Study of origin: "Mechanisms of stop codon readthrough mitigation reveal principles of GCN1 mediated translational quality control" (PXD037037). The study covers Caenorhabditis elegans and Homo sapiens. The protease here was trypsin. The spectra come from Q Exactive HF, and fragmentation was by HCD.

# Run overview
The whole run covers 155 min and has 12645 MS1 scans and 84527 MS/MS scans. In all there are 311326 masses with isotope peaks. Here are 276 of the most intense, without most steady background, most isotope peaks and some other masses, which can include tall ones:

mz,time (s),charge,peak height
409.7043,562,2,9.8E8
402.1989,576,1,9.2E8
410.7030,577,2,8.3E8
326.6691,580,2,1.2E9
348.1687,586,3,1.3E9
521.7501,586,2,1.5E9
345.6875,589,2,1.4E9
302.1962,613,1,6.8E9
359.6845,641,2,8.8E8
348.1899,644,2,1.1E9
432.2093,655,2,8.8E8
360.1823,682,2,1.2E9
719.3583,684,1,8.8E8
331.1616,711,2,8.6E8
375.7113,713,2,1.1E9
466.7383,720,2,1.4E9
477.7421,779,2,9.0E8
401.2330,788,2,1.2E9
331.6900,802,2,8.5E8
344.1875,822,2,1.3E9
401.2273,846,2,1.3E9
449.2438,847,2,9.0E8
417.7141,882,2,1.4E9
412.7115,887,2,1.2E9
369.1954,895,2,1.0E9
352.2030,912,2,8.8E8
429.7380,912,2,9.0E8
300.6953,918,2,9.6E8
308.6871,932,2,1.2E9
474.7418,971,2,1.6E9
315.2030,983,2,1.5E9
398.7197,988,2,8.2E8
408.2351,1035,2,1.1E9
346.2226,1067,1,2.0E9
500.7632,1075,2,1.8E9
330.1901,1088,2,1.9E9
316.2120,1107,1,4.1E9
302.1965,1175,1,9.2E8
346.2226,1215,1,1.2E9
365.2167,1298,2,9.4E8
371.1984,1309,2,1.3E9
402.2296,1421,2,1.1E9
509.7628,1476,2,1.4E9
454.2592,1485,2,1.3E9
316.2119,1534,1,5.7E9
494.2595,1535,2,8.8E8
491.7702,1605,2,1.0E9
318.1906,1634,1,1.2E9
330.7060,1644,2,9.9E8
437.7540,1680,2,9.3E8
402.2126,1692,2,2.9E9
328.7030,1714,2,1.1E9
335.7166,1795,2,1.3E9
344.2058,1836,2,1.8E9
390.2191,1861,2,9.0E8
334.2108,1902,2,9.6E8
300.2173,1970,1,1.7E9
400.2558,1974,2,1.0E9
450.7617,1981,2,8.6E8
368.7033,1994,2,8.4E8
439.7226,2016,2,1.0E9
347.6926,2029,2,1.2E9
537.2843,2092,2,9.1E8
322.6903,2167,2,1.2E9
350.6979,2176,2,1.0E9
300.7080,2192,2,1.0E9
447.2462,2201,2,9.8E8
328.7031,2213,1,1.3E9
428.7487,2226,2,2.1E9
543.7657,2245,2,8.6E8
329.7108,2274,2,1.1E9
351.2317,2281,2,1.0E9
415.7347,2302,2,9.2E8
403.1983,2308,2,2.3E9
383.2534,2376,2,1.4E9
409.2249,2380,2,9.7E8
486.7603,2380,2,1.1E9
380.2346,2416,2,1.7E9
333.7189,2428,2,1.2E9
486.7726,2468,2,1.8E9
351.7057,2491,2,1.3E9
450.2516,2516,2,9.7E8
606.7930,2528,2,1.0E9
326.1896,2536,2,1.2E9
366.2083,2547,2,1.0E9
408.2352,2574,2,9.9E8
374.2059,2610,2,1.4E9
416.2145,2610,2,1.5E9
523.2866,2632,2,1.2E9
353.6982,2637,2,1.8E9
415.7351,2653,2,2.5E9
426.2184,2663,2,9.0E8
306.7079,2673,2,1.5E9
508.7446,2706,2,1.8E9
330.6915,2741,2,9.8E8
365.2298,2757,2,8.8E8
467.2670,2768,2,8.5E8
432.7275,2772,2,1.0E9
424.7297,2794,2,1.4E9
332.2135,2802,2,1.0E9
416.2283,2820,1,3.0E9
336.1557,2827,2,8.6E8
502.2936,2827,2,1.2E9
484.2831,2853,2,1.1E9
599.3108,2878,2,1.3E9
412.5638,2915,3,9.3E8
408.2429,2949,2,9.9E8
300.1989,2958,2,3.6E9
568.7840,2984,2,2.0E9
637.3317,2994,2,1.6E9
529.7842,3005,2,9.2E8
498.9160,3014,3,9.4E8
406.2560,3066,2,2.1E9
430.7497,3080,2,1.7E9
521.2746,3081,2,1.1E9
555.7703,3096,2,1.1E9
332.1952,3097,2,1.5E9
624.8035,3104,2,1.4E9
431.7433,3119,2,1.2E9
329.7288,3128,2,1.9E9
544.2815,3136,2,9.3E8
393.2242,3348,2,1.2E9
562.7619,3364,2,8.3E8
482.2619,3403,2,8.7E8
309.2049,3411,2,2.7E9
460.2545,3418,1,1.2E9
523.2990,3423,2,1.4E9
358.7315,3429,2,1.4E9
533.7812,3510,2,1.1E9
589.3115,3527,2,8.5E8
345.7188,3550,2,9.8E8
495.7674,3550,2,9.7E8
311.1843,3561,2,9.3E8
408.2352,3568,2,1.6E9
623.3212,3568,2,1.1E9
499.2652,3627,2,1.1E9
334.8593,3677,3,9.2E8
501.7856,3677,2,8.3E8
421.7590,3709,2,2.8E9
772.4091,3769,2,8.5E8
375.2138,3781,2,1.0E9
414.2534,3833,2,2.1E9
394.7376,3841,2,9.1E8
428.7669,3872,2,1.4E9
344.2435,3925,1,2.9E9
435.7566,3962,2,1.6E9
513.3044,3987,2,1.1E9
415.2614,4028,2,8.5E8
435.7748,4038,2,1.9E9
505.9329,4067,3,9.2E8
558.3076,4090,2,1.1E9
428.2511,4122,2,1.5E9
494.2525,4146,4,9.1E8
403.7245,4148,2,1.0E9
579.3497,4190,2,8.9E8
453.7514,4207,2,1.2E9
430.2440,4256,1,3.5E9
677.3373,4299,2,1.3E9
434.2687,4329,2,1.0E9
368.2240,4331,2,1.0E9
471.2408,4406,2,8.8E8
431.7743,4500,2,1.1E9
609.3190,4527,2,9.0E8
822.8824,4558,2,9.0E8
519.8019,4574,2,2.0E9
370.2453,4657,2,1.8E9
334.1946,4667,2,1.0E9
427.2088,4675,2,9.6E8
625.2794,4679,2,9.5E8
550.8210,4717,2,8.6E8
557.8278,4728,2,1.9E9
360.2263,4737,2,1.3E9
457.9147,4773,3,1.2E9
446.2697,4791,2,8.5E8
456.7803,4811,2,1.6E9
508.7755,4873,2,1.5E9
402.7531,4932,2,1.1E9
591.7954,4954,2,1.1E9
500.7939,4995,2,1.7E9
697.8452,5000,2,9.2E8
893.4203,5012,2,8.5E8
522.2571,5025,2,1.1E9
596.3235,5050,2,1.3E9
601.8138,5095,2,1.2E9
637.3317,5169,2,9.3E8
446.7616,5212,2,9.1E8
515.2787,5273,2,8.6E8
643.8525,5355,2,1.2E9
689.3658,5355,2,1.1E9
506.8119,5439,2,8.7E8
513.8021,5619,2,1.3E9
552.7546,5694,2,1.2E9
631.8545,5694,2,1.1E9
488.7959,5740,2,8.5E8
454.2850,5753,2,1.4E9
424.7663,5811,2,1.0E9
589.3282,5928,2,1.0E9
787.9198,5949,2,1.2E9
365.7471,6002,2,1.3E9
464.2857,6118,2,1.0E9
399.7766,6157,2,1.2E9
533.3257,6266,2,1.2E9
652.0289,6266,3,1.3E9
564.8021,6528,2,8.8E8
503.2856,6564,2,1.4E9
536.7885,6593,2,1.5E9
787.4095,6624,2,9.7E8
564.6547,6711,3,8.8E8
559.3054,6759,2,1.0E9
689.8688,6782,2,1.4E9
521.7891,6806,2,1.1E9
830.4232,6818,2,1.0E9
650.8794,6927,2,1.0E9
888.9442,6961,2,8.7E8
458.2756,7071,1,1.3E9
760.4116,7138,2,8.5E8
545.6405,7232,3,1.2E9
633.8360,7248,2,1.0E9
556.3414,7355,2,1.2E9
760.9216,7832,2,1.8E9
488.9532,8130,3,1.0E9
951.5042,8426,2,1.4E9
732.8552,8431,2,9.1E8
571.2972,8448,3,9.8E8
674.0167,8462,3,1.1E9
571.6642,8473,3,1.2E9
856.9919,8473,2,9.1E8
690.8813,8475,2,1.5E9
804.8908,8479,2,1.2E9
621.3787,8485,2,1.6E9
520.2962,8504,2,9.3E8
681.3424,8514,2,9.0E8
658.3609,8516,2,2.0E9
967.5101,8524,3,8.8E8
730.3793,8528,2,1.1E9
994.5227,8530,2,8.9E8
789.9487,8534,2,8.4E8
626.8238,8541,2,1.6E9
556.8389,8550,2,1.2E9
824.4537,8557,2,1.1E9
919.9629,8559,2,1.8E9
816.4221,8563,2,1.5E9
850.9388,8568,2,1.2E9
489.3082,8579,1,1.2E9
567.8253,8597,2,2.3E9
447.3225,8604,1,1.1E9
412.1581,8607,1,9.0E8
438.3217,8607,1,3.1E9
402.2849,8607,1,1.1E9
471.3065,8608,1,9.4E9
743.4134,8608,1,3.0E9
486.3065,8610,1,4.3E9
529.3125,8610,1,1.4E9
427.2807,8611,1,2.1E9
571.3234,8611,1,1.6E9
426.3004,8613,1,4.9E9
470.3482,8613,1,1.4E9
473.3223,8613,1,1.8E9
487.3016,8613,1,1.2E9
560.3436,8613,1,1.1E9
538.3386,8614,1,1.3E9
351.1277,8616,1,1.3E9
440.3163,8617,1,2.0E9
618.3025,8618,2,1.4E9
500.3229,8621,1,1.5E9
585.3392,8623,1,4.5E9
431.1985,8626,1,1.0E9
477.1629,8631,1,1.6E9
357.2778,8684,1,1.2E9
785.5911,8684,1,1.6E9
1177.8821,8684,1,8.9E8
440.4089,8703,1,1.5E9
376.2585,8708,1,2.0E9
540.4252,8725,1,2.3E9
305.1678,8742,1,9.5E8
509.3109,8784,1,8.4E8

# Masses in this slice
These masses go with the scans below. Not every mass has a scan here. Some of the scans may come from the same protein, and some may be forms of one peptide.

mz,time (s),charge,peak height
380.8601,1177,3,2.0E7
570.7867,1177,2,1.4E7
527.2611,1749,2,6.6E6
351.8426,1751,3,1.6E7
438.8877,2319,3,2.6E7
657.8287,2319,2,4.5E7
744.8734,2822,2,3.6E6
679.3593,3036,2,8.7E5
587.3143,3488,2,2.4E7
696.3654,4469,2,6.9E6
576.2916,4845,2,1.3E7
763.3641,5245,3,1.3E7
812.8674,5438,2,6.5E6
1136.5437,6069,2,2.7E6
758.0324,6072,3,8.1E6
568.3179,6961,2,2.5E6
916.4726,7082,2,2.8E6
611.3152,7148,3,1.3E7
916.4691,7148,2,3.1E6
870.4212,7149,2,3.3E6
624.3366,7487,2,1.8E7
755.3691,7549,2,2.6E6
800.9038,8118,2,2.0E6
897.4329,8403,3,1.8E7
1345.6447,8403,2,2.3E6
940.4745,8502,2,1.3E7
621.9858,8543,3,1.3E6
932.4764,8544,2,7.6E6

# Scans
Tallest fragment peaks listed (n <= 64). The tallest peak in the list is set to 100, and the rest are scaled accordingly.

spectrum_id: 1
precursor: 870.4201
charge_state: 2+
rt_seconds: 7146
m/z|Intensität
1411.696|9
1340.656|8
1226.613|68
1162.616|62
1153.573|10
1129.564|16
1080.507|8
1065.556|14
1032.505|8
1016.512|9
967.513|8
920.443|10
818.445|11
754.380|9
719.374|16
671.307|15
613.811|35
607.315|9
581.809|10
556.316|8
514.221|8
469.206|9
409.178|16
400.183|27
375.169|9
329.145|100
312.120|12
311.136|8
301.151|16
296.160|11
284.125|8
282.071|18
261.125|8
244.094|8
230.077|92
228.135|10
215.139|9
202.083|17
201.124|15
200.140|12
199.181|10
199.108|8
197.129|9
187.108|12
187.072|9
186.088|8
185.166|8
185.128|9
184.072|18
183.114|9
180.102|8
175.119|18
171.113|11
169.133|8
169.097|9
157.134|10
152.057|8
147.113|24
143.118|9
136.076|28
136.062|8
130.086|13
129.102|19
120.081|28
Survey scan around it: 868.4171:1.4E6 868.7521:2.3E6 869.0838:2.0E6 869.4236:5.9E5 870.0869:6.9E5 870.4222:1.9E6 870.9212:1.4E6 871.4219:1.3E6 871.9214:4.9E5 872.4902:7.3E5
Shortlist:
#1 NDVANPPTLFYVM(ox)DK (prob. 0.99)
Protein: Mannosyl-oligosaccharide glucosidase (mogs-1, Q19426)
Marked peaks:
147.113: y1
409.178: y3
671.307: y5
1032.505: y8
1129.564: y9
1226.613: y10
613.811: y10^2
1340.656: y11
1411.696: y12
230.077: b2
329.145: b3
400.183: b4
514.221: b5
129.102: y1-H2O
130.086: y1-NH3
754.380: y6-CH4SO
1065.556: y9-CH4SO
1162.616: y10-CH4SO
581.809: y10-CH4SO^2
311.136: b3-H2O
312.120: b3-NH3
202.083: a2
301.151: a3
143.118: internal VA-CO
171.113: internal VA
186.088: internal AN
197.129: internal TL-H2O
199.108: internal PT
215.139: internal TL
296.160: internal PPT
556.316: internal PPTLF
719.374: internal PPTLFY
120.081: F immonium
136.076: Y immonium

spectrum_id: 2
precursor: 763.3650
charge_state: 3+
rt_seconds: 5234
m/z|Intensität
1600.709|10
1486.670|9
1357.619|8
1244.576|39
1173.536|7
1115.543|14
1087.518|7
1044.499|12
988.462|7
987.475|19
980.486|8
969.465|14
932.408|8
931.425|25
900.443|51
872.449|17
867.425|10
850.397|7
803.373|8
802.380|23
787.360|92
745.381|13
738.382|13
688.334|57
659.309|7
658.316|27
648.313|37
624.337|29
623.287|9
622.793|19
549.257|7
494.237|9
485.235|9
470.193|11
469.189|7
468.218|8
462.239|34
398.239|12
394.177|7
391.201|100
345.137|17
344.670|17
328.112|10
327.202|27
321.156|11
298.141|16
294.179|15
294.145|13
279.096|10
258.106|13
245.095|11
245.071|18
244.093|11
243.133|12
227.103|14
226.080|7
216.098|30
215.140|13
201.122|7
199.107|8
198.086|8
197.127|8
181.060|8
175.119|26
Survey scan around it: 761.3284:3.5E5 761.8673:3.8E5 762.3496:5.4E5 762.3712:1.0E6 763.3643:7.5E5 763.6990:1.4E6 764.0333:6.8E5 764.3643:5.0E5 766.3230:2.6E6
Shortlist:
#1 LRDGTDEISQELENPEAPM(ox)K (prob. 0.99)
Protein: Large ribosomal subunit protein bL28m (mrpl-28, O76606)
Marked peaks:
294.145: y2
391.201: y3
462.239: y4
688.334: y6
344.670: y6^2
802.380: y7
931.425: y8
1044.499: y9
1173.536: y10
658.316: b6
787.360: b7
394.177: b7^2
900.443: b8
987.475: b9
494.237: b9^2
1115.543: b10
1244.576: b11
622.793: b11^2
327.202: y3-CH4SO
398.239: y4-CH4SO
624.337: y6-CH4SO
738.382: y7-CH4SO
867.425: y8-CH4SO
969.465: b9-H2O
485.235: b9-H2O^2
872.449: a8
198.086: internal SQ-H2O
199.107: internal PE-CO
201.122: internal IS
215.140: internal EI-CO
216.098: internal SQ
226.080: internal EN-H2O
227.103: internal PE
243.133: internal EI
244.093: internal EN
245.095: internal PM(ox)
258.106: internal QE
298.141: internal PEA

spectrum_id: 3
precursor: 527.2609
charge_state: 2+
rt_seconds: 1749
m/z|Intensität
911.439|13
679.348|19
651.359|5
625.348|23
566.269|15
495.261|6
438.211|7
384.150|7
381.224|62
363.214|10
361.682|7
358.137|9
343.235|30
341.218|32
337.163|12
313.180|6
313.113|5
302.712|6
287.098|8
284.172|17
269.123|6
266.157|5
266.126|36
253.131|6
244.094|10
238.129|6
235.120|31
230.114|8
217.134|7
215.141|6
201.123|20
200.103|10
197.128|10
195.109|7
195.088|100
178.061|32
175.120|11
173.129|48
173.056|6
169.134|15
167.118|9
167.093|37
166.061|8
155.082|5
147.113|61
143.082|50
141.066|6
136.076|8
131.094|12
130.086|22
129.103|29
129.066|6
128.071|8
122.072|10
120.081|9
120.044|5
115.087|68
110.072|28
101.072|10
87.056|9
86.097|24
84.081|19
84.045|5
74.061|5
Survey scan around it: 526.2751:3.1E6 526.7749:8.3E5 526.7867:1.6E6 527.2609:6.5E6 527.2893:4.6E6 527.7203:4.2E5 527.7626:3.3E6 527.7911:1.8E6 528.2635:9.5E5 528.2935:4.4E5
Shortlist:
#1 AAGDNPFPHK (prob. 0.99)
Protein: Lysine--tRNA ligase (kars-1, Q22099)
Marked peaks:
147.113: y1
284.172: y2
381.224: y3
625.348: y5
313.180: y5^2
911.439: y8
143.082: b2
200.103: b3
129.103: y1-H2O
130.086: y1-NH3
363.214: y3-H2O
361.682: y6-NH3^2
115.087: a2
244.094: internal AGD
287.098: internal GDN
358.137: internal AGDN
384.150: internal GDNP
84.081: K-NH3 immonium
87.056: N immonium
110.072: H immonium
120.081: F immonium

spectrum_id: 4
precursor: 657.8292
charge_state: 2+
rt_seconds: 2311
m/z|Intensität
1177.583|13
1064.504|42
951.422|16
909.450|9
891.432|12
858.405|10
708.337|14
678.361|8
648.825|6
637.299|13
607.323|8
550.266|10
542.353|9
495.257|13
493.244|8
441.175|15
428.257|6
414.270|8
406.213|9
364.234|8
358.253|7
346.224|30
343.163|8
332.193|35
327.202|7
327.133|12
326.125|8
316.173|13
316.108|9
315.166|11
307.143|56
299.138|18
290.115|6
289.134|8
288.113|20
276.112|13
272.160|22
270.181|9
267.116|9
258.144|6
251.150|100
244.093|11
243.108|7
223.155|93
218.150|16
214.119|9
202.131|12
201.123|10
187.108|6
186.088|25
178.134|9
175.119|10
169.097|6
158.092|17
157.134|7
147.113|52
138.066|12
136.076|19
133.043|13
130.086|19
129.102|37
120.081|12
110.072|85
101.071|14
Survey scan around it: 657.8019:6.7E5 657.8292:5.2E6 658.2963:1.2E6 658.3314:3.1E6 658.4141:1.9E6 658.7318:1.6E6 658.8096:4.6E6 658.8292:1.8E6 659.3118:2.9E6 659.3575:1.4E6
Shortlist:
#1 HLLNEASGSVC(cam)K (prob. 0.99)
Protein: Vitellogenin-1 (vit-1, P55155)
Marked peaks:
147.113: y1
307.143: y2
406.213: y3
493.244: y4
550.266: y5
637.299: y6
708.337: y7
951.422: y9
1064.504: y10
1177.583: y11
251.150: b2
364.234: b3
607.323: b5
678.361: b6
909.450: b9
129.102: y1-H2O
130.086: y1-NH3
289.134: y2-H2O
290.115: y2-NH3
346.224: b3-H2O
891.432: b9-H2O
223.155: a2
648.825: parent-H2O^2
169.097: internal SV-H2O
187.108: internal SV
244.093: internal NE
110.072: H immonium
133.043: C(cam) immonium

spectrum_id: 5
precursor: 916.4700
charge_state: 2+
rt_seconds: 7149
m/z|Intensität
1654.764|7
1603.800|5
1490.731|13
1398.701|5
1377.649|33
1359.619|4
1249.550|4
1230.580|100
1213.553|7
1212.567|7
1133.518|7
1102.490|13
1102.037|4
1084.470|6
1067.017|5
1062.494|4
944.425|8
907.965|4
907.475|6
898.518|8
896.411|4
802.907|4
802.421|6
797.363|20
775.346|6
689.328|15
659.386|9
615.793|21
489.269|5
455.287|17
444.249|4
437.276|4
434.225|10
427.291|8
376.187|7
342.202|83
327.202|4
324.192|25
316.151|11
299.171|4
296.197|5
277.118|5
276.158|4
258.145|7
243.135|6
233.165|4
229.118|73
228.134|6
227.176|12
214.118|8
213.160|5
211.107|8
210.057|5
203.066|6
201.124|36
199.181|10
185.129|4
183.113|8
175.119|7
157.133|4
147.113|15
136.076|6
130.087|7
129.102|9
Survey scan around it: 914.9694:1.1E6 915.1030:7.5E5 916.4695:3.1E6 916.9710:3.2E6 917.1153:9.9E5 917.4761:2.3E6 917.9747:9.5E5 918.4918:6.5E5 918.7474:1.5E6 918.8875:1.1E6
Shortlist:
#1 EVLLFPAMRPEDGTEK (prob. 0.99)
Protein: Lysine--tRNA ligase (kars-1, Q22099)
Marked peaks:
147.113: y1
276.158: y2
434.225: y4
775.346: y7
1062.494: y9
1133.518: y10
1230.580: y11
615.793: y11^2
1377.649: y12
689.328: y12^2
1490.731: y13
229.118: b2
342.202: b3
455.287: b4
1398.701: b12
129.102: y1-H2O
130.087: y1-NH3
258.145: y2-H2O
1212.567: y11-H2O
1213.553: y11-NH3
211.107: b2-H2O
324.192: b3-H2O
437.276: b4-H2O
201.124: a2
427.291: a4
199.181: internal LL-CO
213.160: internal VL
227.176: internal LL

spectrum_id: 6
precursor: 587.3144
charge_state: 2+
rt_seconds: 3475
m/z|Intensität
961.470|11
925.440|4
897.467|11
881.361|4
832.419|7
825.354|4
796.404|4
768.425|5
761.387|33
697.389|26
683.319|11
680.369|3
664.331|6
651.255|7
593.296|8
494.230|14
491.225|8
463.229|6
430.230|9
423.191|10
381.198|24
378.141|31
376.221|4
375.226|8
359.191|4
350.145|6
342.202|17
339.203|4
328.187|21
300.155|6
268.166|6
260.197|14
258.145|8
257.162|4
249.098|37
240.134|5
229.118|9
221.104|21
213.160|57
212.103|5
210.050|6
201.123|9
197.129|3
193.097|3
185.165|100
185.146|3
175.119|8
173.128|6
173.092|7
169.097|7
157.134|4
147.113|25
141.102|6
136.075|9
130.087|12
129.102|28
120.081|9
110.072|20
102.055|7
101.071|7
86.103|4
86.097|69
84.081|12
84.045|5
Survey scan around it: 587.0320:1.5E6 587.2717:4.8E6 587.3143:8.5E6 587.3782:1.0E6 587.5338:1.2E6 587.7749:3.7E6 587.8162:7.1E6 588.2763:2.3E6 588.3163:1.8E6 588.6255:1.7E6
Shortlist:
#1 LVEAPAVAM(ox)EK (prob. 0.99)
Protein: CSD domain-containing protein (cey-3, P91398)
Marked peaks:
147.113: y1
423.191: y3
494.230: y4
593.296: y5
664.331: y6
761.387: y7
381.198: y7^2
832.419: y8
961.470: y9
213.160: b2
342.202: b3
129.102: y1-H2O
130.087: y1-NH3
258.145: y2-H2O
359.191: y3-CH4SO
430.230: y4-CH4SO
697.389: y7-CH4SO
768.425: y8-CH4SO
897.467: y9-CH4SO
185.165: a2
141.102: internal AP-CO
169.097: internal AP
201.123: internal VE-CO
229.118: internal VE
240.134: internal APA
268.166: internal PAV
300.155: internal VEA
339.203: internal APAV
84.045: E-H2O immonium
84.081: K-NH3 immonium
86.097: L/I immonium
102.055: E immonium

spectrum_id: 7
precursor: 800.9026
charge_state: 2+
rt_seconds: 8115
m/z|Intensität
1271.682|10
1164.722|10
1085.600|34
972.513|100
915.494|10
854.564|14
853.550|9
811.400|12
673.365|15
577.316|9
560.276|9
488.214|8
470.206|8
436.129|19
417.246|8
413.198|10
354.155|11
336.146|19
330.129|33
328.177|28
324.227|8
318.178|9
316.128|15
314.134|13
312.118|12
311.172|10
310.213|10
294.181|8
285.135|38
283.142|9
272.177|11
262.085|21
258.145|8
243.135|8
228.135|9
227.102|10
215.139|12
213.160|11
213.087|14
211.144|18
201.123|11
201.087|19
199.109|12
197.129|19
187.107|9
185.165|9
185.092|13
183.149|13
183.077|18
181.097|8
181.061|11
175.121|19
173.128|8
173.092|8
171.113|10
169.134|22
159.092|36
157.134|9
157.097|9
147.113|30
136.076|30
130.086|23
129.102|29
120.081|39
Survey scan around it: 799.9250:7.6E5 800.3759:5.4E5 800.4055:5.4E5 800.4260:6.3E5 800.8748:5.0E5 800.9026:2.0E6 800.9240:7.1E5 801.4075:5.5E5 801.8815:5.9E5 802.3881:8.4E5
Shortlist:
#1 EAEWIGLELNEAAR (prob. 0.99)
Protein: Large ribosomal subunit protein bL28m (mrpl-28, O76606)
Marked peaks:
175.121: y1
560.276: y5
673.365: y6
915.494: y8
972.513: y9
1085.600: y10
1271.682: y11
201.087: b2
330.129: b3
183.077: b2-H2O
312.118: b3-H2O
173.092: a2
159.092: W immonium

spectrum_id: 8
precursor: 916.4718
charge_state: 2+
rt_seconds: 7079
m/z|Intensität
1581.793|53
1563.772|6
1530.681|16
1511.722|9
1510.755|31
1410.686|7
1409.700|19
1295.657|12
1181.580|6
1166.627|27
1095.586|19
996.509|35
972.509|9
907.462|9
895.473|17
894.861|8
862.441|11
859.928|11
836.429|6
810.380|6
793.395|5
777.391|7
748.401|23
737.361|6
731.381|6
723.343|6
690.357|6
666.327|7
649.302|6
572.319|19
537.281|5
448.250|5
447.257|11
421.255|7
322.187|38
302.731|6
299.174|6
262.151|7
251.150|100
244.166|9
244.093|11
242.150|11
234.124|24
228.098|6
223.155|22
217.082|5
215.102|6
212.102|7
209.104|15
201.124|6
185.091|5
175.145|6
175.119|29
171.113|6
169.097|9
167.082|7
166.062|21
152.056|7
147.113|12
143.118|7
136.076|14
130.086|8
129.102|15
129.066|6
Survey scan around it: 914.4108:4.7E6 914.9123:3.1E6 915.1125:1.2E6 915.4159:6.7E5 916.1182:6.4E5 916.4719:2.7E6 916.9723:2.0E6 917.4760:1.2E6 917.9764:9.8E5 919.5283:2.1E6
Shortlist:
#1 LHATNEAVTFPTEVFR (prob. 0.99)
Protein: a variant or close relative of Major sperm protein (CELE_R07E5.15, O62342)
Marked peaks:
175.119: y1
421.255: y3
748.401: y6
895.473: y7
996.509: y8
1095.586: y9
1166.627: y10
1295.657: y11
1409.700: y12
1581.793: y14
859.928: y15^2
251.150: b2
322.187: b3
537.281: b5
666.327: b6
737.361: b7
836.429: b8
1181.580: b11
1510.755: b14
731.381: y6-NH3
1563.772: y14-H2O
649.302: b6-NH3
223.155: a2
907.462: parent-H2O^2
143.118: internal AV-CO
171.113: internal AV
201.124: internal VT
209.104: internal HA
244.093: internal NE

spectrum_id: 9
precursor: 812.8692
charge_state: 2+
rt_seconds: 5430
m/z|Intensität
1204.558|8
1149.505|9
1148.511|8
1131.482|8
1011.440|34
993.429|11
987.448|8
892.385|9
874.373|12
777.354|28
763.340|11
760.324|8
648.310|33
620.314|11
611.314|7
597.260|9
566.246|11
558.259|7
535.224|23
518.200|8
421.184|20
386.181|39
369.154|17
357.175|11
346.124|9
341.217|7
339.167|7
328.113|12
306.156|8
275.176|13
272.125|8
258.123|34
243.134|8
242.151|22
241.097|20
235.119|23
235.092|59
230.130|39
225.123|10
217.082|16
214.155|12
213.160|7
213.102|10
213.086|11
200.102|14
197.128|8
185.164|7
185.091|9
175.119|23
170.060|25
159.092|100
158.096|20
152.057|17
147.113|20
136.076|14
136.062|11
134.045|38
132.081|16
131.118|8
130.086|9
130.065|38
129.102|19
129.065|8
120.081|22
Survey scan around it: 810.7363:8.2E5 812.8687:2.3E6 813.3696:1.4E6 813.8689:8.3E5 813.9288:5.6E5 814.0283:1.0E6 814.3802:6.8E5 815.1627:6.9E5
Shortlist:
#1 WAQIDPHADNIETD (prob. 0.90)
Protein: Bgt (CELE_F45H11.8, A0A2K5ATN1)
Marked peaks:
134.045: y1
235.092: y2
1011.440: y9
258.123: b2
386.181: b3
1148.511: b10
217.082: y2-H2O
346.124: y3-H2O
993.429: y9-H2O
369.154: b3-NH3
597.260: b5-NH3
1131.482: b10-NH3
566.246: b10-NH3^2
230.130: a2
306.156: internal PHA
357.175: internal QID
421.184: internal DPHA
535.224: internal PHADN
648.310: internal PHADNI
159.092: W immonium
1149.505: b10 M+1

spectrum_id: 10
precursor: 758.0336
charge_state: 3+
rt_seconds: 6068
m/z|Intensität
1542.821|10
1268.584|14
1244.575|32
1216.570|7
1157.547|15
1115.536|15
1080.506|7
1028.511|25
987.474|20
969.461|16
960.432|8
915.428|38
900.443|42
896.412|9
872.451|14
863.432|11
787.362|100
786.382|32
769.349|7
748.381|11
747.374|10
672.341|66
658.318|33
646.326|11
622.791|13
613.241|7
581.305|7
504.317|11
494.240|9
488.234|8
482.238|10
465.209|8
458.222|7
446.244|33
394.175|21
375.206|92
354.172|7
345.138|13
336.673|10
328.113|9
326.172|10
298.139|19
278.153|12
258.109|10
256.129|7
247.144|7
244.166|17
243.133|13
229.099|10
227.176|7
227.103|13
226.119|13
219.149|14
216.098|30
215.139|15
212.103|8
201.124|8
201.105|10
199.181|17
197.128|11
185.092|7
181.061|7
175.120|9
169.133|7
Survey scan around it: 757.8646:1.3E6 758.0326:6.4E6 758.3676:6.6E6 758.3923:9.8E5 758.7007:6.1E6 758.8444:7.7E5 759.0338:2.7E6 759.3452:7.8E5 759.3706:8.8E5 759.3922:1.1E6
Compared with scan 2, this peptide measures about 15.99 Da lighter. The peaks in common include that scan's b6, b7, b8, b9, b9^2, b10, b11 and b11^2. Shifted by that mass, divided by the ion's charge: that scan's y2 to 278.153, y3 to 375.206, y4 to 446.244, y6 to 672.341, y6^2 to 336.673.
Shortlist:
#1 LRDGTDEISQELENPEAPMK (prob. 0.99)
Protein: Large ribosomal subunit protein bL28m (mrpl-28, O76606)
Marked peaks:
278.153: y2
375.206: y3
446.244: y4
672.341: y6
336.673: y6^2
786.382: y7
915.428: y8
458.222: y8^2
1028.511: y9
1157.547: y10
658.318: b6
787.362: b7
900.443: b8
987.474: b9
494.240: b9^2
1115.536: b10
1244.575: b11
622.791: b11^2
1268.584: y11-NH3
769.349: b7-H2O
969.461: b9-H2O
872.451: a8
201.105: internal PM-CO
201.124: internal IS
212.103: internal NP
215.139: internal EI-CO
216.098: internal SQ
227.103: internal PE
229.099: internal PM
243.133: internal EI
258.109: internal QE
298.139: internal PEA
345.138: internal SQE

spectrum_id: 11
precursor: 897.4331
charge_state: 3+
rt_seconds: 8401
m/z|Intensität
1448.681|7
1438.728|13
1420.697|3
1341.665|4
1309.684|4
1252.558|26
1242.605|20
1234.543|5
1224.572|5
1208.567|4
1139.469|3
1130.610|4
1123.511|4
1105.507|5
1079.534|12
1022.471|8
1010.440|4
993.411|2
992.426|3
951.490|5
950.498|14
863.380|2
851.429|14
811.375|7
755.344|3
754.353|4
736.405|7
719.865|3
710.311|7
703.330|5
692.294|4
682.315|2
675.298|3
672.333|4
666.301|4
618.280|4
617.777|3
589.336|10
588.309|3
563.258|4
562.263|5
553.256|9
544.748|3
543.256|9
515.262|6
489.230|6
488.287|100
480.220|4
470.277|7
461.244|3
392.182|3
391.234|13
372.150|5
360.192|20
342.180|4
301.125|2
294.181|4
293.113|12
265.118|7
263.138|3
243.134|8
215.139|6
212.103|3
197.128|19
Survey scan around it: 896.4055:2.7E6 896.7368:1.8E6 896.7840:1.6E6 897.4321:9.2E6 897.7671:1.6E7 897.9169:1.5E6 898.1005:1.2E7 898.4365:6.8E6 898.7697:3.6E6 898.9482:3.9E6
Shortlist:
#1 IEYHPNGPNTEPVYEVDFTPPFK (prob. 0.99)
Protein: Lysine--tRNA ligase (kars-1, Q22099)
Marked peaks:
294.181: y2
391.234: y3
488.287: y4
589.336: y5
736.405: y6
851.429: y7
950.498: y8
1079.534: y9
1242.605: y10
1341.665: y11
1438.728: y12
719.865: y12^2
1224.572: y21^2
243.134: b2
543.256: b4
754.353: b6
811.375: b7
1022.471: b9
1123.511: b10
562.263: b10^2
1252.558: b11
1448.681: b13
470.277: y4-H2O
360.192: y6-NH3^2
1105.507: b10-H2O
553.256: b10-H2O^2
1234.543: b11-H2O
617.777: b11-H2O^2
666.301: b12-H2O^2
215.139: a2
515.262: a4
197.128: internal PV
212.103: internal PN
263.138: internal VY
265.118: internal EY-CO
293.113: internal EY
342.180: internal PPF
392.182: internal VYE
480.220: internal PNGPN
703.330: internal PVYEVD
618.280: b11-H2O^2 M+1

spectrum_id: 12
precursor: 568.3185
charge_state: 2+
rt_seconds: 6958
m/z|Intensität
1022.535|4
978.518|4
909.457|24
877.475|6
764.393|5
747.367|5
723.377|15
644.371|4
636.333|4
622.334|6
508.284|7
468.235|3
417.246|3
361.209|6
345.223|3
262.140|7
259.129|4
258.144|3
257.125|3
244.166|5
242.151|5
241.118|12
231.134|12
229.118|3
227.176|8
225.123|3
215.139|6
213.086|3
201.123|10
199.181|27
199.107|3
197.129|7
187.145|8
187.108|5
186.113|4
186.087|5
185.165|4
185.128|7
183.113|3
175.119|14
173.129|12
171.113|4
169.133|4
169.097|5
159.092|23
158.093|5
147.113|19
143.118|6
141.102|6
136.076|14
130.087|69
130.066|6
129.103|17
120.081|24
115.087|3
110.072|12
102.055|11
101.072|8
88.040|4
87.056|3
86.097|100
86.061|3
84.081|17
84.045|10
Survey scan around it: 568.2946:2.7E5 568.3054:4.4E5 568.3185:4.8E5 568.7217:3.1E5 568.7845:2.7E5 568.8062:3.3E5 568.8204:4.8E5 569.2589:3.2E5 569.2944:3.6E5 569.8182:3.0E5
Shortlist:
#1 ILWTNYGLR (prob. 0.99)
Protein: Mannosyl-oligosaccharide glucosidase (mogs-1, Q19426)
Marked peaks:
175.119: y1
345.223: y3
508.284: y4
622.334: y5
723.377: y6
909.457: y7
1022.535: y8
227.176: b2
158.093: y1-NH3
199.181: a2
86.097: L/I immonium
87.056: N immonium
136.076: Y immonium
159.092: W immonium

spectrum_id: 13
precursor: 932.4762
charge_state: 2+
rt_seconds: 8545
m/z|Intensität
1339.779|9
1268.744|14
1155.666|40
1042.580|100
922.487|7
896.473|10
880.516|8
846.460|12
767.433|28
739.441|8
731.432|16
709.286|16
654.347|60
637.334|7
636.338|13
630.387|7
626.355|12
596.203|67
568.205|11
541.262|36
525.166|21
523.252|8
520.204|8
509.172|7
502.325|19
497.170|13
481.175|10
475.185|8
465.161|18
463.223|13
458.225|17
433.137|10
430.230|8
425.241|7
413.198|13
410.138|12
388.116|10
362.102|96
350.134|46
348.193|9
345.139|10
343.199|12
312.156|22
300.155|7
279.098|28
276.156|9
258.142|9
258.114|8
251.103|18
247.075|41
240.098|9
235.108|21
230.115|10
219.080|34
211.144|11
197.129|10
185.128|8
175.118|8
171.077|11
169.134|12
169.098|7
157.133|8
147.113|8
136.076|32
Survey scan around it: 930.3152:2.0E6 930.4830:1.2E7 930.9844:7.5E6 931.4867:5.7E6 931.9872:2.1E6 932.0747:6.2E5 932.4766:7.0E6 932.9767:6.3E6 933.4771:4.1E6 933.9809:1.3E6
Shortlist:
#1 DMDYAILPVDTQLIEK (prob. 0.99)
Protein: Vitellogenin-1 (vit-1, P55155)
Marked peaks:
147.113: y1
276.156: y2
502.325: y4
630.387: y5
731.432: y6
846.460: y7
1042.580: y9
1155.666: y10
1268.744: y11
1339.779: y12
247.075: b2
362.102: b3
525.166: b4
596.203: b5
709.286: b6
258.142: y2-H2O
219.080: a2
497.170: a4
568.205: a5
157.133: internal AI-CO
169.134: internal PV-CO
185.128: internal AI
197.129: internal PV
211.144: internal LP
230.115: internal TQ
235.108: internal YA
251.103: internal DY-CO
279.098: internal DY
312.156: internal PVD
343.199: internal TQL
345.139: internal DTQ
348.193: internal YAI
350.134: internal DYA
410.138: internal MDY
425.241: internal LPVD
458.225: internal DTQL
481.175: internal MDYA
541.262: internal PVDTQ
654.347: internal PVDTQL
136.076: Y immonium

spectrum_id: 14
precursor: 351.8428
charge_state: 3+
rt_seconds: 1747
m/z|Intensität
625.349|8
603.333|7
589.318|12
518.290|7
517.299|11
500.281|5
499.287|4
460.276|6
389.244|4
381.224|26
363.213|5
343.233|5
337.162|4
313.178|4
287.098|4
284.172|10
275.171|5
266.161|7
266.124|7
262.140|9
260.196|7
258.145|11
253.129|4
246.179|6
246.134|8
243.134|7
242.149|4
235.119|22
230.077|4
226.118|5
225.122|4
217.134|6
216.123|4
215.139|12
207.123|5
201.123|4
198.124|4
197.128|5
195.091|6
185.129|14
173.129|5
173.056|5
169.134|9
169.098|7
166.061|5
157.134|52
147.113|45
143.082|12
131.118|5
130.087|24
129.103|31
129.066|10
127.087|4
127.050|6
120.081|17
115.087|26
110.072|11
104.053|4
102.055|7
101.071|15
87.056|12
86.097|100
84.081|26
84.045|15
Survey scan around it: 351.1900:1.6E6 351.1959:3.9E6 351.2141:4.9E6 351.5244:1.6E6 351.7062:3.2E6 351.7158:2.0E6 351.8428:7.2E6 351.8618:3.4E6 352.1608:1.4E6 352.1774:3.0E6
Same neutral mass as scan 3, in a different charge state and at about the same time. Shared peaks include scan 3's b2, y1, y2, y3, y5 and y5^2.
Shortlist:
#1 AAGDNPFPHK (prob. 0.99)
Protein: Lysine--tRNA ligase (kars-1, Q22099)
Marked peaks:
147.113: y1
284.172: y2
381.224: y3
625.349: y5
313.178: y5^2
143.082: b2
129.103: y1-H2O
130.087: y1-NH3
266.161: y2-H2O
363.213: y3-H2O
115.087: a2
287.098: internal GDN
84.081: K-NH3 immonium
87.056: N immonium
110.072: H immonium
120.081: F immonium

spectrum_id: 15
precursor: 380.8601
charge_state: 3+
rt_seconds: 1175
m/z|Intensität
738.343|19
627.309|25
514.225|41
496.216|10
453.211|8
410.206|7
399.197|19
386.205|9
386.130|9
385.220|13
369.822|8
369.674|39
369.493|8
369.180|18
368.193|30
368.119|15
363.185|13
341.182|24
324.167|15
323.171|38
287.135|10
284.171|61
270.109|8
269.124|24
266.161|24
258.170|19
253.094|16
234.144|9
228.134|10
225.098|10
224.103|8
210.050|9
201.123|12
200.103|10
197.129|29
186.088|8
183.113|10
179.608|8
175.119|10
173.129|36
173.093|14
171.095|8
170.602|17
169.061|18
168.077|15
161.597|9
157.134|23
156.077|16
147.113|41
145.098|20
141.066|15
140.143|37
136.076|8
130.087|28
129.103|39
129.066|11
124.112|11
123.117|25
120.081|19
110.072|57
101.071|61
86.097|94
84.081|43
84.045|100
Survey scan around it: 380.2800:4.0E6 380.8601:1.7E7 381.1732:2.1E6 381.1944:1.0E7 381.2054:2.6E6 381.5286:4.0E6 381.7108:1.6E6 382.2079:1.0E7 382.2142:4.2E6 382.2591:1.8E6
Shortlist:
#1 QGTVQLDDHK (prob. 0.99)
Protein: Vitellogenin-1 (vit-1, P55155)
Marked peaks:
147.113: y1
284.171: y2
399.197: y3
200.103: y3^2
514.225: y4
627.309: y5
186.088: b2
287.135: b3
386.205: b4
129.103: y1-H2O
130.087: y1-NH3
266.161: y2-H2O
496.216: y4-H2O
738.343: y6-NH3
369.674: y6-NH3^2
168.077: b2-H2O
169.061: b2-NH3
269.124: b3-H2O
270.109: b3-NH3
368.193: b4-H2O
369.180: b4-NH3
101.071: a1
173.129: internal TV-CO
183.113: internal TV-H2O
201.123: internal TV
225.098: internal DH-CO
228.134: internal VQ
253.094: internal DH
368.119: internal DDH
84.045: Q-NH3 immonium
84.081: K-NH3 immonium
86.097: L/I immonium
110.072: H immonium

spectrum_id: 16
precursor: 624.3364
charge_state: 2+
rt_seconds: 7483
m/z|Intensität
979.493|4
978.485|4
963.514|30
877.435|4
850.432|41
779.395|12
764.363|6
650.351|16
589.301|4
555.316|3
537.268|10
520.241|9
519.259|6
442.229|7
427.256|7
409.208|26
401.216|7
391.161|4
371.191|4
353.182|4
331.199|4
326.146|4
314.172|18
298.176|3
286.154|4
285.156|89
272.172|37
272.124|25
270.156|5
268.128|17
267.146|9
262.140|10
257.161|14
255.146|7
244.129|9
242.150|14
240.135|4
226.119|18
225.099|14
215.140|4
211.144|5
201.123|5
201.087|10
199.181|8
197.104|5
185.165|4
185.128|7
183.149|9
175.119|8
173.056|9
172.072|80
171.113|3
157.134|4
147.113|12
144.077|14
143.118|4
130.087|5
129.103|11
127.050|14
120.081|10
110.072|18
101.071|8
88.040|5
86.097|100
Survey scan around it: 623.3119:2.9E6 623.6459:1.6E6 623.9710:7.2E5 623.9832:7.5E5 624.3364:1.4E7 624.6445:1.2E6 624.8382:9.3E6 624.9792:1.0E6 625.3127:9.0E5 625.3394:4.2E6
Shortlist:
#1 NGLIAELQFDK (prob. 0.99)
Protein: Vitellogenin-1 (vit-1, P55155)
Marked peaks:
147.113: y1
262.140: y2
409.208: y3
537.268: y4
650.351: y5
779.395: y6
850.432: y7
963.514: y8
172.072: b2
285.156: b3
129.103: y1-H2O
130.087: y1-NH3
244.129: y2-H2O
519.259: y4-H2O
520.241: y4-NH3
267.146: b3-H2O
268.128: b3-NH3
144.077: a2
257.161: a3
143.118: internal GL-CO
157.134: internal IA-CO
171.113: internal GL
185.128: internal IA
201.087: internal AE
242.150: internal LQ
314.172: internal IAE
353.182: internal ELQ-H2O
371.191: internal ELQ
391.161: internal QFD
427.256: internal LIAE
442.229: internal AELQ
86.097: L/I immonium
88.040: D immonium
101.071: Q immonium
120.081: F immonium

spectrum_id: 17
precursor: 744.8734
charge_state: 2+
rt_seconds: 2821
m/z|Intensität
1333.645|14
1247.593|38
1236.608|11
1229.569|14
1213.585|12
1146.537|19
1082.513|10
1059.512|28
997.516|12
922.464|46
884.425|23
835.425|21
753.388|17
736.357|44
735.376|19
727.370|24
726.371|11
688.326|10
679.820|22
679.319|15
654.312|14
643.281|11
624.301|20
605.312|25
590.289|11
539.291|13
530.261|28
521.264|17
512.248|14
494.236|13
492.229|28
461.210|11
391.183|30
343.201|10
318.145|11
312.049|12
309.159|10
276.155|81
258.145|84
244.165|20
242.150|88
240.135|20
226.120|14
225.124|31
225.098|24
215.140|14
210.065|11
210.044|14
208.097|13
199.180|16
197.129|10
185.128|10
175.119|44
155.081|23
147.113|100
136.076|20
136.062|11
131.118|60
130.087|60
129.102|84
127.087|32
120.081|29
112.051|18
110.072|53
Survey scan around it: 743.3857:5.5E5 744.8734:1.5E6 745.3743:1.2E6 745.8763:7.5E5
Shortlist:
#1 LQTSHSVMLTDEK (prob. 0.99)
Protein: Mannosyl-oligosaccharide glucosidase (mogs-1, Q19426)
Marked peaks:
147.113: y1
276.155: y2
391.183: y3
492.229: y4
605.312: y5
736.357: y6
835.425: y7
922.464: y8
1059.512: y9
530.261: y9^2
1146.537: y10
1247.593: y11
624.301: y11^2
688.326: y12^2
242.150: b2
343.201: b3
654.312: b6
753.388: b7
884.425: b8
997.516: b9
1213.585: b11
129.102: y1-H2O
130.087: y1-NH3
258.145: y2-H2O
521.264: y9-H2O^2
1229.569: y11-H2O
679.319: y12-H2O^2
679.820: y12-NH3^2
225.124: b2-NH3
735.376: b7-H2O
197.129: internal LT-H2O
215.140: internal LT
225.098: internal SH
318.145: internal SVM
110.072: H immonium

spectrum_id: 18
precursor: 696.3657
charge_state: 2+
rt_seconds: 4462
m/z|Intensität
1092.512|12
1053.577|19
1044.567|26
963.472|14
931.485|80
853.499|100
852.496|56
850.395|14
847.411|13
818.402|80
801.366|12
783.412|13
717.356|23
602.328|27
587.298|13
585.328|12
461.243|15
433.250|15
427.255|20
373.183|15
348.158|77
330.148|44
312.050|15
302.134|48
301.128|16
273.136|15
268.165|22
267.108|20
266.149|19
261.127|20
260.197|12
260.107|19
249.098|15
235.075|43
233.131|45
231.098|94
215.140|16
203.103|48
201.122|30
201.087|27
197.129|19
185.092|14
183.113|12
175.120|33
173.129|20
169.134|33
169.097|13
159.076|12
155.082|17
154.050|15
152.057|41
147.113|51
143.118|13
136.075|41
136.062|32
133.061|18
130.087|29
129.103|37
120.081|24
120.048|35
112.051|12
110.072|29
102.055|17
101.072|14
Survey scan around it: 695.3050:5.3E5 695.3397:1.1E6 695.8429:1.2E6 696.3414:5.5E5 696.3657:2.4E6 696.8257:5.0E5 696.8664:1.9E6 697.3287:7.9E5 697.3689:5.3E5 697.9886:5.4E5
Shortlist:
#1 LSM(ox)ILTDNNNIK (prob. 0.99)
Protein: Lysine--tRNA ligase (kars-1, Q22099)
Marked peaks:
147.113: y1
260.197: y2
602.328: y5
717.356: y6
818.402: y7
931.485: y8
1044.567: y9
201.122: b2
348.158: b3
461.243: b4
129.103: y1-H2O
130.087: y1-NH3
801.366: y7-NH3
587.298: y10-H2O^2
183.113: b2-H2O
330.148: b3-H2O
173.129: a2
433.250: a4

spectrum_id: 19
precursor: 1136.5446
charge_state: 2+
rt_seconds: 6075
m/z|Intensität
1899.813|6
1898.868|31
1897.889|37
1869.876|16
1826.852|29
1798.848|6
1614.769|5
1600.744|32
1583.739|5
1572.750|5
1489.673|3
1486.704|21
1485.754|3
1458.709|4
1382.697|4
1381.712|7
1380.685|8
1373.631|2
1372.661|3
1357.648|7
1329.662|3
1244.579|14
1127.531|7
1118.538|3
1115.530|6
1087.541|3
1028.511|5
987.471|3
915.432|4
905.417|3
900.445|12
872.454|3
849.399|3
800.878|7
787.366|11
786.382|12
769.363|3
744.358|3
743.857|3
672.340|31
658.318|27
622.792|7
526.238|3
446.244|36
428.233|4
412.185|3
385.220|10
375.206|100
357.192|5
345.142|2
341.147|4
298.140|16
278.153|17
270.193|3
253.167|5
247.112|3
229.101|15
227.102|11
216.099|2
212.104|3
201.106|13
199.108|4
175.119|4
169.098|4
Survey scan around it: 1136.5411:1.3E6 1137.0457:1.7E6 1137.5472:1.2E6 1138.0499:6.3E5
Same neutral mass as scan 10, in a different charge state and at about the same time. The peaks in common include scan 10's b11^2, y2, y3, y4, y6, y7, y8 and y9.
Shortlist:
#1 LRDGTDEISQELENPEAPMK (prob. 0.99)
Protein: Large ribosomal subunit protein bL28m (mrpl-28, O76606)
Marked peaks:
278.153: y2
375.206: y3
446.244: y4
672.340: y6
786.382: y7
915.432: y8
1028.511: y9
1614.769: y14
270.193: b2
385.220: b3
658.318: b6
787.366: b7
900.445: b8
987.471: b9
1115.530: b10
1244.579: b11
622.792: b11^2
1357.648: b12
1486.704: b13
743.857: b13^2
1600.744: b14
800.878: b14^2
849.399: b15^2
1826.852: b16
1897.889: b17
428.233: y4-H2O
1869.876: y17-H2O
253.167: b2-NH3
905.417: b16-NH3^2
872.454: a8
1087.541: a10
1329.662: a12
1458.709: a13
1572.750: a14
1798.848: a16
1127.531: parent-H2O^2
169.098: internal AP
199.108: internal PE-CO
201.106: internal PM-CO
212.104: internal NP
216.099: internal SQ
227.102: internal PE
229.101: internal PM
298.140: internal PEA
341.147: internal ENP
345.142: internal SQE
412.185: internal NPEA
744.358: b13^2 M+1

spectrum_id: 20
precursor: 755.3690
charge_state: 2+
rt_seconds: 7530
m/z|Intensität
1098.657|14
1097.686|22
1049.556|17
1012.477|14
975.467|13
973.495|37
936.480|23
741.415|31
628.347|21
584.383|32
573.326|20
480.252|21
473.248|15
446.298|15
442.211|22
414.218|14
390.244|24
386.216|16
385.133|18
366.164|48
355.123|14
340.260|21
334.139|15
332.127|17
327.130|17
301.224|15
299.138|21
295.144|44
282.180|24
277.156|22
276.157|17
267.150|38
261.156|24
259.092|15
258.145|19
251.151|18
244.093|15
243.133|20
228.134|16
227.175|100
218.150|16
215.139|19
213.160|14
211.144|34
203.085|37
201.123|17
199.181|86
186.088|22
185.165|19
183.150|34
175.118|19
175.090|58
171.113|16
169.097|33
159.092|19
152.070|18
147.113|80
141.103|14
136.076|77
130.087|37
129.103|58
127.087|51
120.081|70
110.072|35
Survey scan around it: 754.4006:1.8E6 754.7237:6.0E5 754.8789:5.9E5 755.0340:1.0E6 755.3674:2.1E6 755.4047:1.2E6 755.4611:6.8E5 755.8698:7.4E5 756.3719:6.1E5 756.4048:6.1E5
Shortlist:
#1 AMEELNNFDSLVK (prob. 0.99)
Protein: Mannosyl-oligosaccharide glucosidase (mogs-1, Q19426)
Marked peaks:
147.113: y1
446.298: y4
936.480: y8
1049.556: y9
203.085: b2
332.127: b3
129.103: y1-H2O
130.087: y1-NH3
175.090: a2
120.081: F immonium

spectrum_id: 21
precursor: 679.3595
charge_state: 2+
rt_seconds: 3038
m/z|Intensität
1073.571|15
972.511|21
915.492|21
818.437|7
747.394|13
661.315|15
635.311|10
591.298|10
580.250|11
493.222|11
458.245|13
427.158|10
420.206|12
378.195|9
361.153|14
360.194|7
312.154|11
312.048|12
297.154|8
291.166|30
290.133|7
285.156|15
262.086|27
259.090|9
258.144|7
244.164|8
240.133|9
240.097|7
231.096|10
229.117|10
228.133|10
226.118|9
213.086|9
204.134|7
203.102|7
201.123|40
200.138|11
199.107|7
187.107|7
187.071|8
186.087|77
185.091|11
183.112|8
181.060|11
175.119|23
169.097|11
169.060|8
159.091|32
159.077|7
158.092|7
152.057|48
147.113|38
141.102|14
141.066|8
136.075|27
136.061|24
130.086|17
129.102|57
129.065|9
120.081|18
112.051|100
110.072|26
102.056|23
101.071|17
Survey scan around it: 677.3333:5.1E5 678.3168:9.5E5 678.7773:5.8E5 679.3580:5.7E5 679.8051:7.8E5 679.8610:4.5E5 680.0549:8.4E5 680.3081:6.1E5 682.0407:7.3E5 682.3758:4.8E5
Shortlist:
#1 ANVTGPAGVNVSGSK (prob. 0.99)
Protein: CSD domain-containing protein (cey-3, P91398)
Marked peaks:
147.113: y1
291.166: y3
378.195: y4
747.394: y8
818.437: y9
915.492: y10
458.245: y10^2
972.511: y11
186.087: b2
285.156: b3
129.102: y1-H2O
130.086: y1-NH3
169.060: b2-NH3
158.092: a2
226.118: internal GPA
228.133: internal AGV
240.133: internal VTG-H2O
258.144: internal VTG

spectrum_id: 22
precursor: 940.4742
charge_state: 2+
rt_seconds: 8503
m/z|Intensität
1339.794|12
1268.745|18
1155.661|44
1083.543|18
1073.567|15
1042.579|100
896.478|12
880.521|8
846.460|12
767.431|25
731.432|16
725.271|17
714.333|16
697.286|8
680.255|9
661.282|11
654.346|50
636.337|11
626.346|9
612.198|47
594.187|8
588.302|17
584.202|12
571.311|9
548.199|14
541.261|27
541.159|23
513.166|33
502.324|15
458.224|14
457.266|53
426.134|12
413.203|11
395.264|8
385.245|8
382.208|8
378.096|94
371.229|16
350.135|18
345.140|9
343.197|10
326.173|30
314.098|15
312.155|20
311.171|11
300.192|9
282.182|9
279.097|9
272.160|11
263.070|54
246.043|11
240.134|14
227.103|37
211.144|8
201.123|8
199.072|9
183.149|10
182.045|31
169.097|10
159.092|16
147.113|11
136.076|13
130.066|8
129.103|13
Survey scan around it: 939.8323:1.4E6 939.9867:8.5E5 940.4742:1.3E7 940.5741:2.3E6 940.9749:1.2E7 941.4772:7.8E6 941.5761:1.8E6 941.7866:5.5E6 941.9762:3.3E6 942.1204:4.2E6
Against scan 13, this peptide measures about 16.00 Da heavier. The peaks in common include that scan's y1, y4, y6, y7, y9, y10, y11 and y12. Moved by the same mass: scan 13's b2 to 263.070, b3 to 378.096, b4 to 541.159, b5 to 612.198.
Shortlist:
#1 DM(ox)DYAILPVDTQLIEK (prob. 0.99)
Protein: Vitellogenin-1 (vit-1, P55155)
Marked peaks:
147.113: y1
502.324: y4
731.432: y6
846.460: y7
1042.579: y9
1155.661: y10
1268.745: y11
1339.794: y12
263.070: b2
378.096: b3
541.159: b4
612.198: b5
129.103: y1-H2O
371.229: y3-H2O
199.072: b2-CH4SO
314.098: b3-CH4SO
548.199: b5-CH4SO
594.187: b5-H2O
661.282: b6-CH4SO
513.166: a4
584.202: a5
183.149: internal LP-CO
211.144: internal LP
279.097: internal DY
312.155: internal PVD
343.197: internal TQL
345.140: internal DTQ
350.135: internal DYA
395.264: internal AILP
413.203: internal PVDT
426.134: internal M(ox)DY
458.224: internal DTQL
541.261: internal PVDTQ
654.346: internal PVDTQL
136.076: Y immonium

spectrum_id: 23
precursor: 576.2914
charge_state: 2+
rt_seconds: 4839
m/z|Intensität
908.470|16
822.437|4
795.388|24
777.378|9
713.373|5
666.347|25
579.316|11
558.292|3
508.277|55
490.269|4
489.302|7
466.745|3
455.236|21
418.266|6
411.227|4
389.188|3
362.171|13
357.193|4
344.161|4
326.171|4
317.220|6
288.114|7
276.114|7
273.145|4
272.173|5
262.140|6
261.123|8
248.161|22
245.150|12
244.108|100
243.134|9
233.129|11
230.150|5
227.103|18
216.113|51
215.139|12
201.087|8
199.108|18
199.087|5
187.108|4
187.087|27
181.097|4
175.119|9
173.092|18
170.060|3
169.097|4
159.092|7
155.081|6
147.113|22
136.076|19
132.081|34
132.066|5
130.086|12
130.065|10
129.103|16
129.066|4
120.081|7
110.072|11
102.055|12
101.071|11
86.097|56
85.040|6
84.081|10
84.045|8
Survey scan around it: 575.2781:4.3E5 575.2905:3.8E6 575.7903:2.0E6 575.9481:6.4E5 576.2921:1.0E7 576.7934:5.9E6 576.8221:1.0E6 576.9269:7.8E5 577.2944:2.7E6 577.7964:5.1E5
Shortlist:
#1 GWIESAPYTK (prob. 0.99)
Protein: Large ribosomal subunit protein bL28m (mrpl-28, O76606)
Marked peaks:
147.113: y1
248.161: y2
411.227: y3
508.277: y4
579.316: y5
666.347: y6
795.388: y7
908.470: y8
244.108: b2
357.193: b3
129.103: y1-H2O
130.086: y1-NH3
230.150: y2-H2O
490.269: y4-H2O
777.378: y7-H2O
216.113: a2
169.097: internal AP
215.139: internal IE-CO
233.129: internal PY-CO
243.134: internal IE
261.123: internal PY
344.161: internal PYT-H2O
362.171: internal PYT
84.045: E-H2O immonium
84.081: K-NH3 immonium
86.097: L/I immonium
102.055: E immonium
136.076: Y immonium
159.092: W immonium

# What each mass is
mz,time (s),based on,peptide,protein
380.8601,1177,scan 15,QGTVQLDDHK,vit-1
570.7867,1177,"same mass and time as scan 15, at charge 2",QGTVQLDDHK,vit-1
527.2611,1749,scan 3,AAGDNPFPHK,kars-1
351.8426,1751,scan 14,AAGDNPFPHK,kars-1
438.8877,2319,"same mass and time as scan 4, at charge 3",HLLNEASGSVC(cam)K,vit-1
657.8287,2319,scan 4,HLLNEASGSVC(cam)K,vit-1
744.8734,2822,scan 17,LQTSHSVMLTDEK,mogs-1
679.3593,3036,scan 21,ANVTGPAGVNVSGSK,cey-3
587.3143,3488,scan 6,LVEAPAVAM(ox)EK,cey-3
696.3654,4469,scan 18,LSM(ox)ILTDNNNIK,kars-1
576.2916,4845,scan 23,GWIESAPYTK,mrpl-28
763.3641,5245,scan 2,LRDGTDEISQELENPEAPM(ox)K,mrpl-28
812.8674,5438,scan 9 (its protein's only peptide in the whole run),WAQIDPHADNIETD,Bgt (A0A2K5ATN1) (rests on one peptide)
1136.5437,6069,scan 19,LRDGTDEISQELENPEAPMK,mrpl-28
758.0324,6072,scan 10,LRDGTDEISQELENPEAPMK,mrpl-28
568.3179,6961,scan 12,ILWTNYGLR,mogs-1
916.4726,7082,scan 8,LHATNEAVTFPTEVFR,a variant or close relative of Major sperm protein (O62342)
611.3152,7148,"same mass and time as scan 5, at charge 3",EVLLFPAMRPEDGTEK,kars-1
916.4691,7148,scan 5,EVLLFPAMRPEDGTEK,kars-1
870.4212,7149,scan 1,NDVANPPTLFYVM(ox)DK,mogs-1
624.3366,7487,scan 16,NGLIAELQFDK,vit-1
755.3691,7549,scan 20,AMEELNNFDSLVK,mogs-1
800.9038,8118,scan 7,EAEWIGLELNEAAR,mrpl-28
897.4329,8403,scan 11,IEYHPNGPNTEPVYEVDFTPPFK,kars-1
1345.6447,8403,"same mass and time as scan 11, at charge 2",IEYHPNGPNTEPVYEVDFTPPFK,kars-1
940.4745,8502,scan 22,DM(ox)DYAILPVDTQLIEK,vit-1
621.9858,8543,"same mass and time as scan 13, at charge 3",DMDYAILPVDTQLIEK,vit-1
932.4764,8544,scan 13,DMDYAILPVDTQLIEK,vit-1

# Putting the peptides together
- Scans 1, 12, 17 and 20: 4 peptides of Mannosyl-oligosaccharide glucosidase (mogs-1, Q19426). These scans cover residues 234-246, 456-470, 581-593 and 678-686 of its 796 residues.
- Scans 2, 7, 10, 19 and 23: 3 peptides of Large ribosomal subunit protein bL28m (mrpl-28, O76606). These scans cover residues 111-120, 226-239 and 265-284 of its 310 residues.
- Scans 3, 5, 11, 14 and 18: 4 peptides of Lysine--tRNA ligase (kars-1, Q22099). These scans cover residues 69-78, 350-372 and 534-561 of its 572 residues.
- Scans 4, 13, 15, 16 and 22: 4 peptides of Vitellogenin-1 (vit-1, P55155). These scans cover residues 117-127, 780-795, 1302-1313 and 1591-1600 of its 1616 residues.
- Scans 6 and 21: 2 peptides of CSD domain-containing protein (cey-3, P91398). These scans cover residues 129-143 and 174-184 of its 265 residues.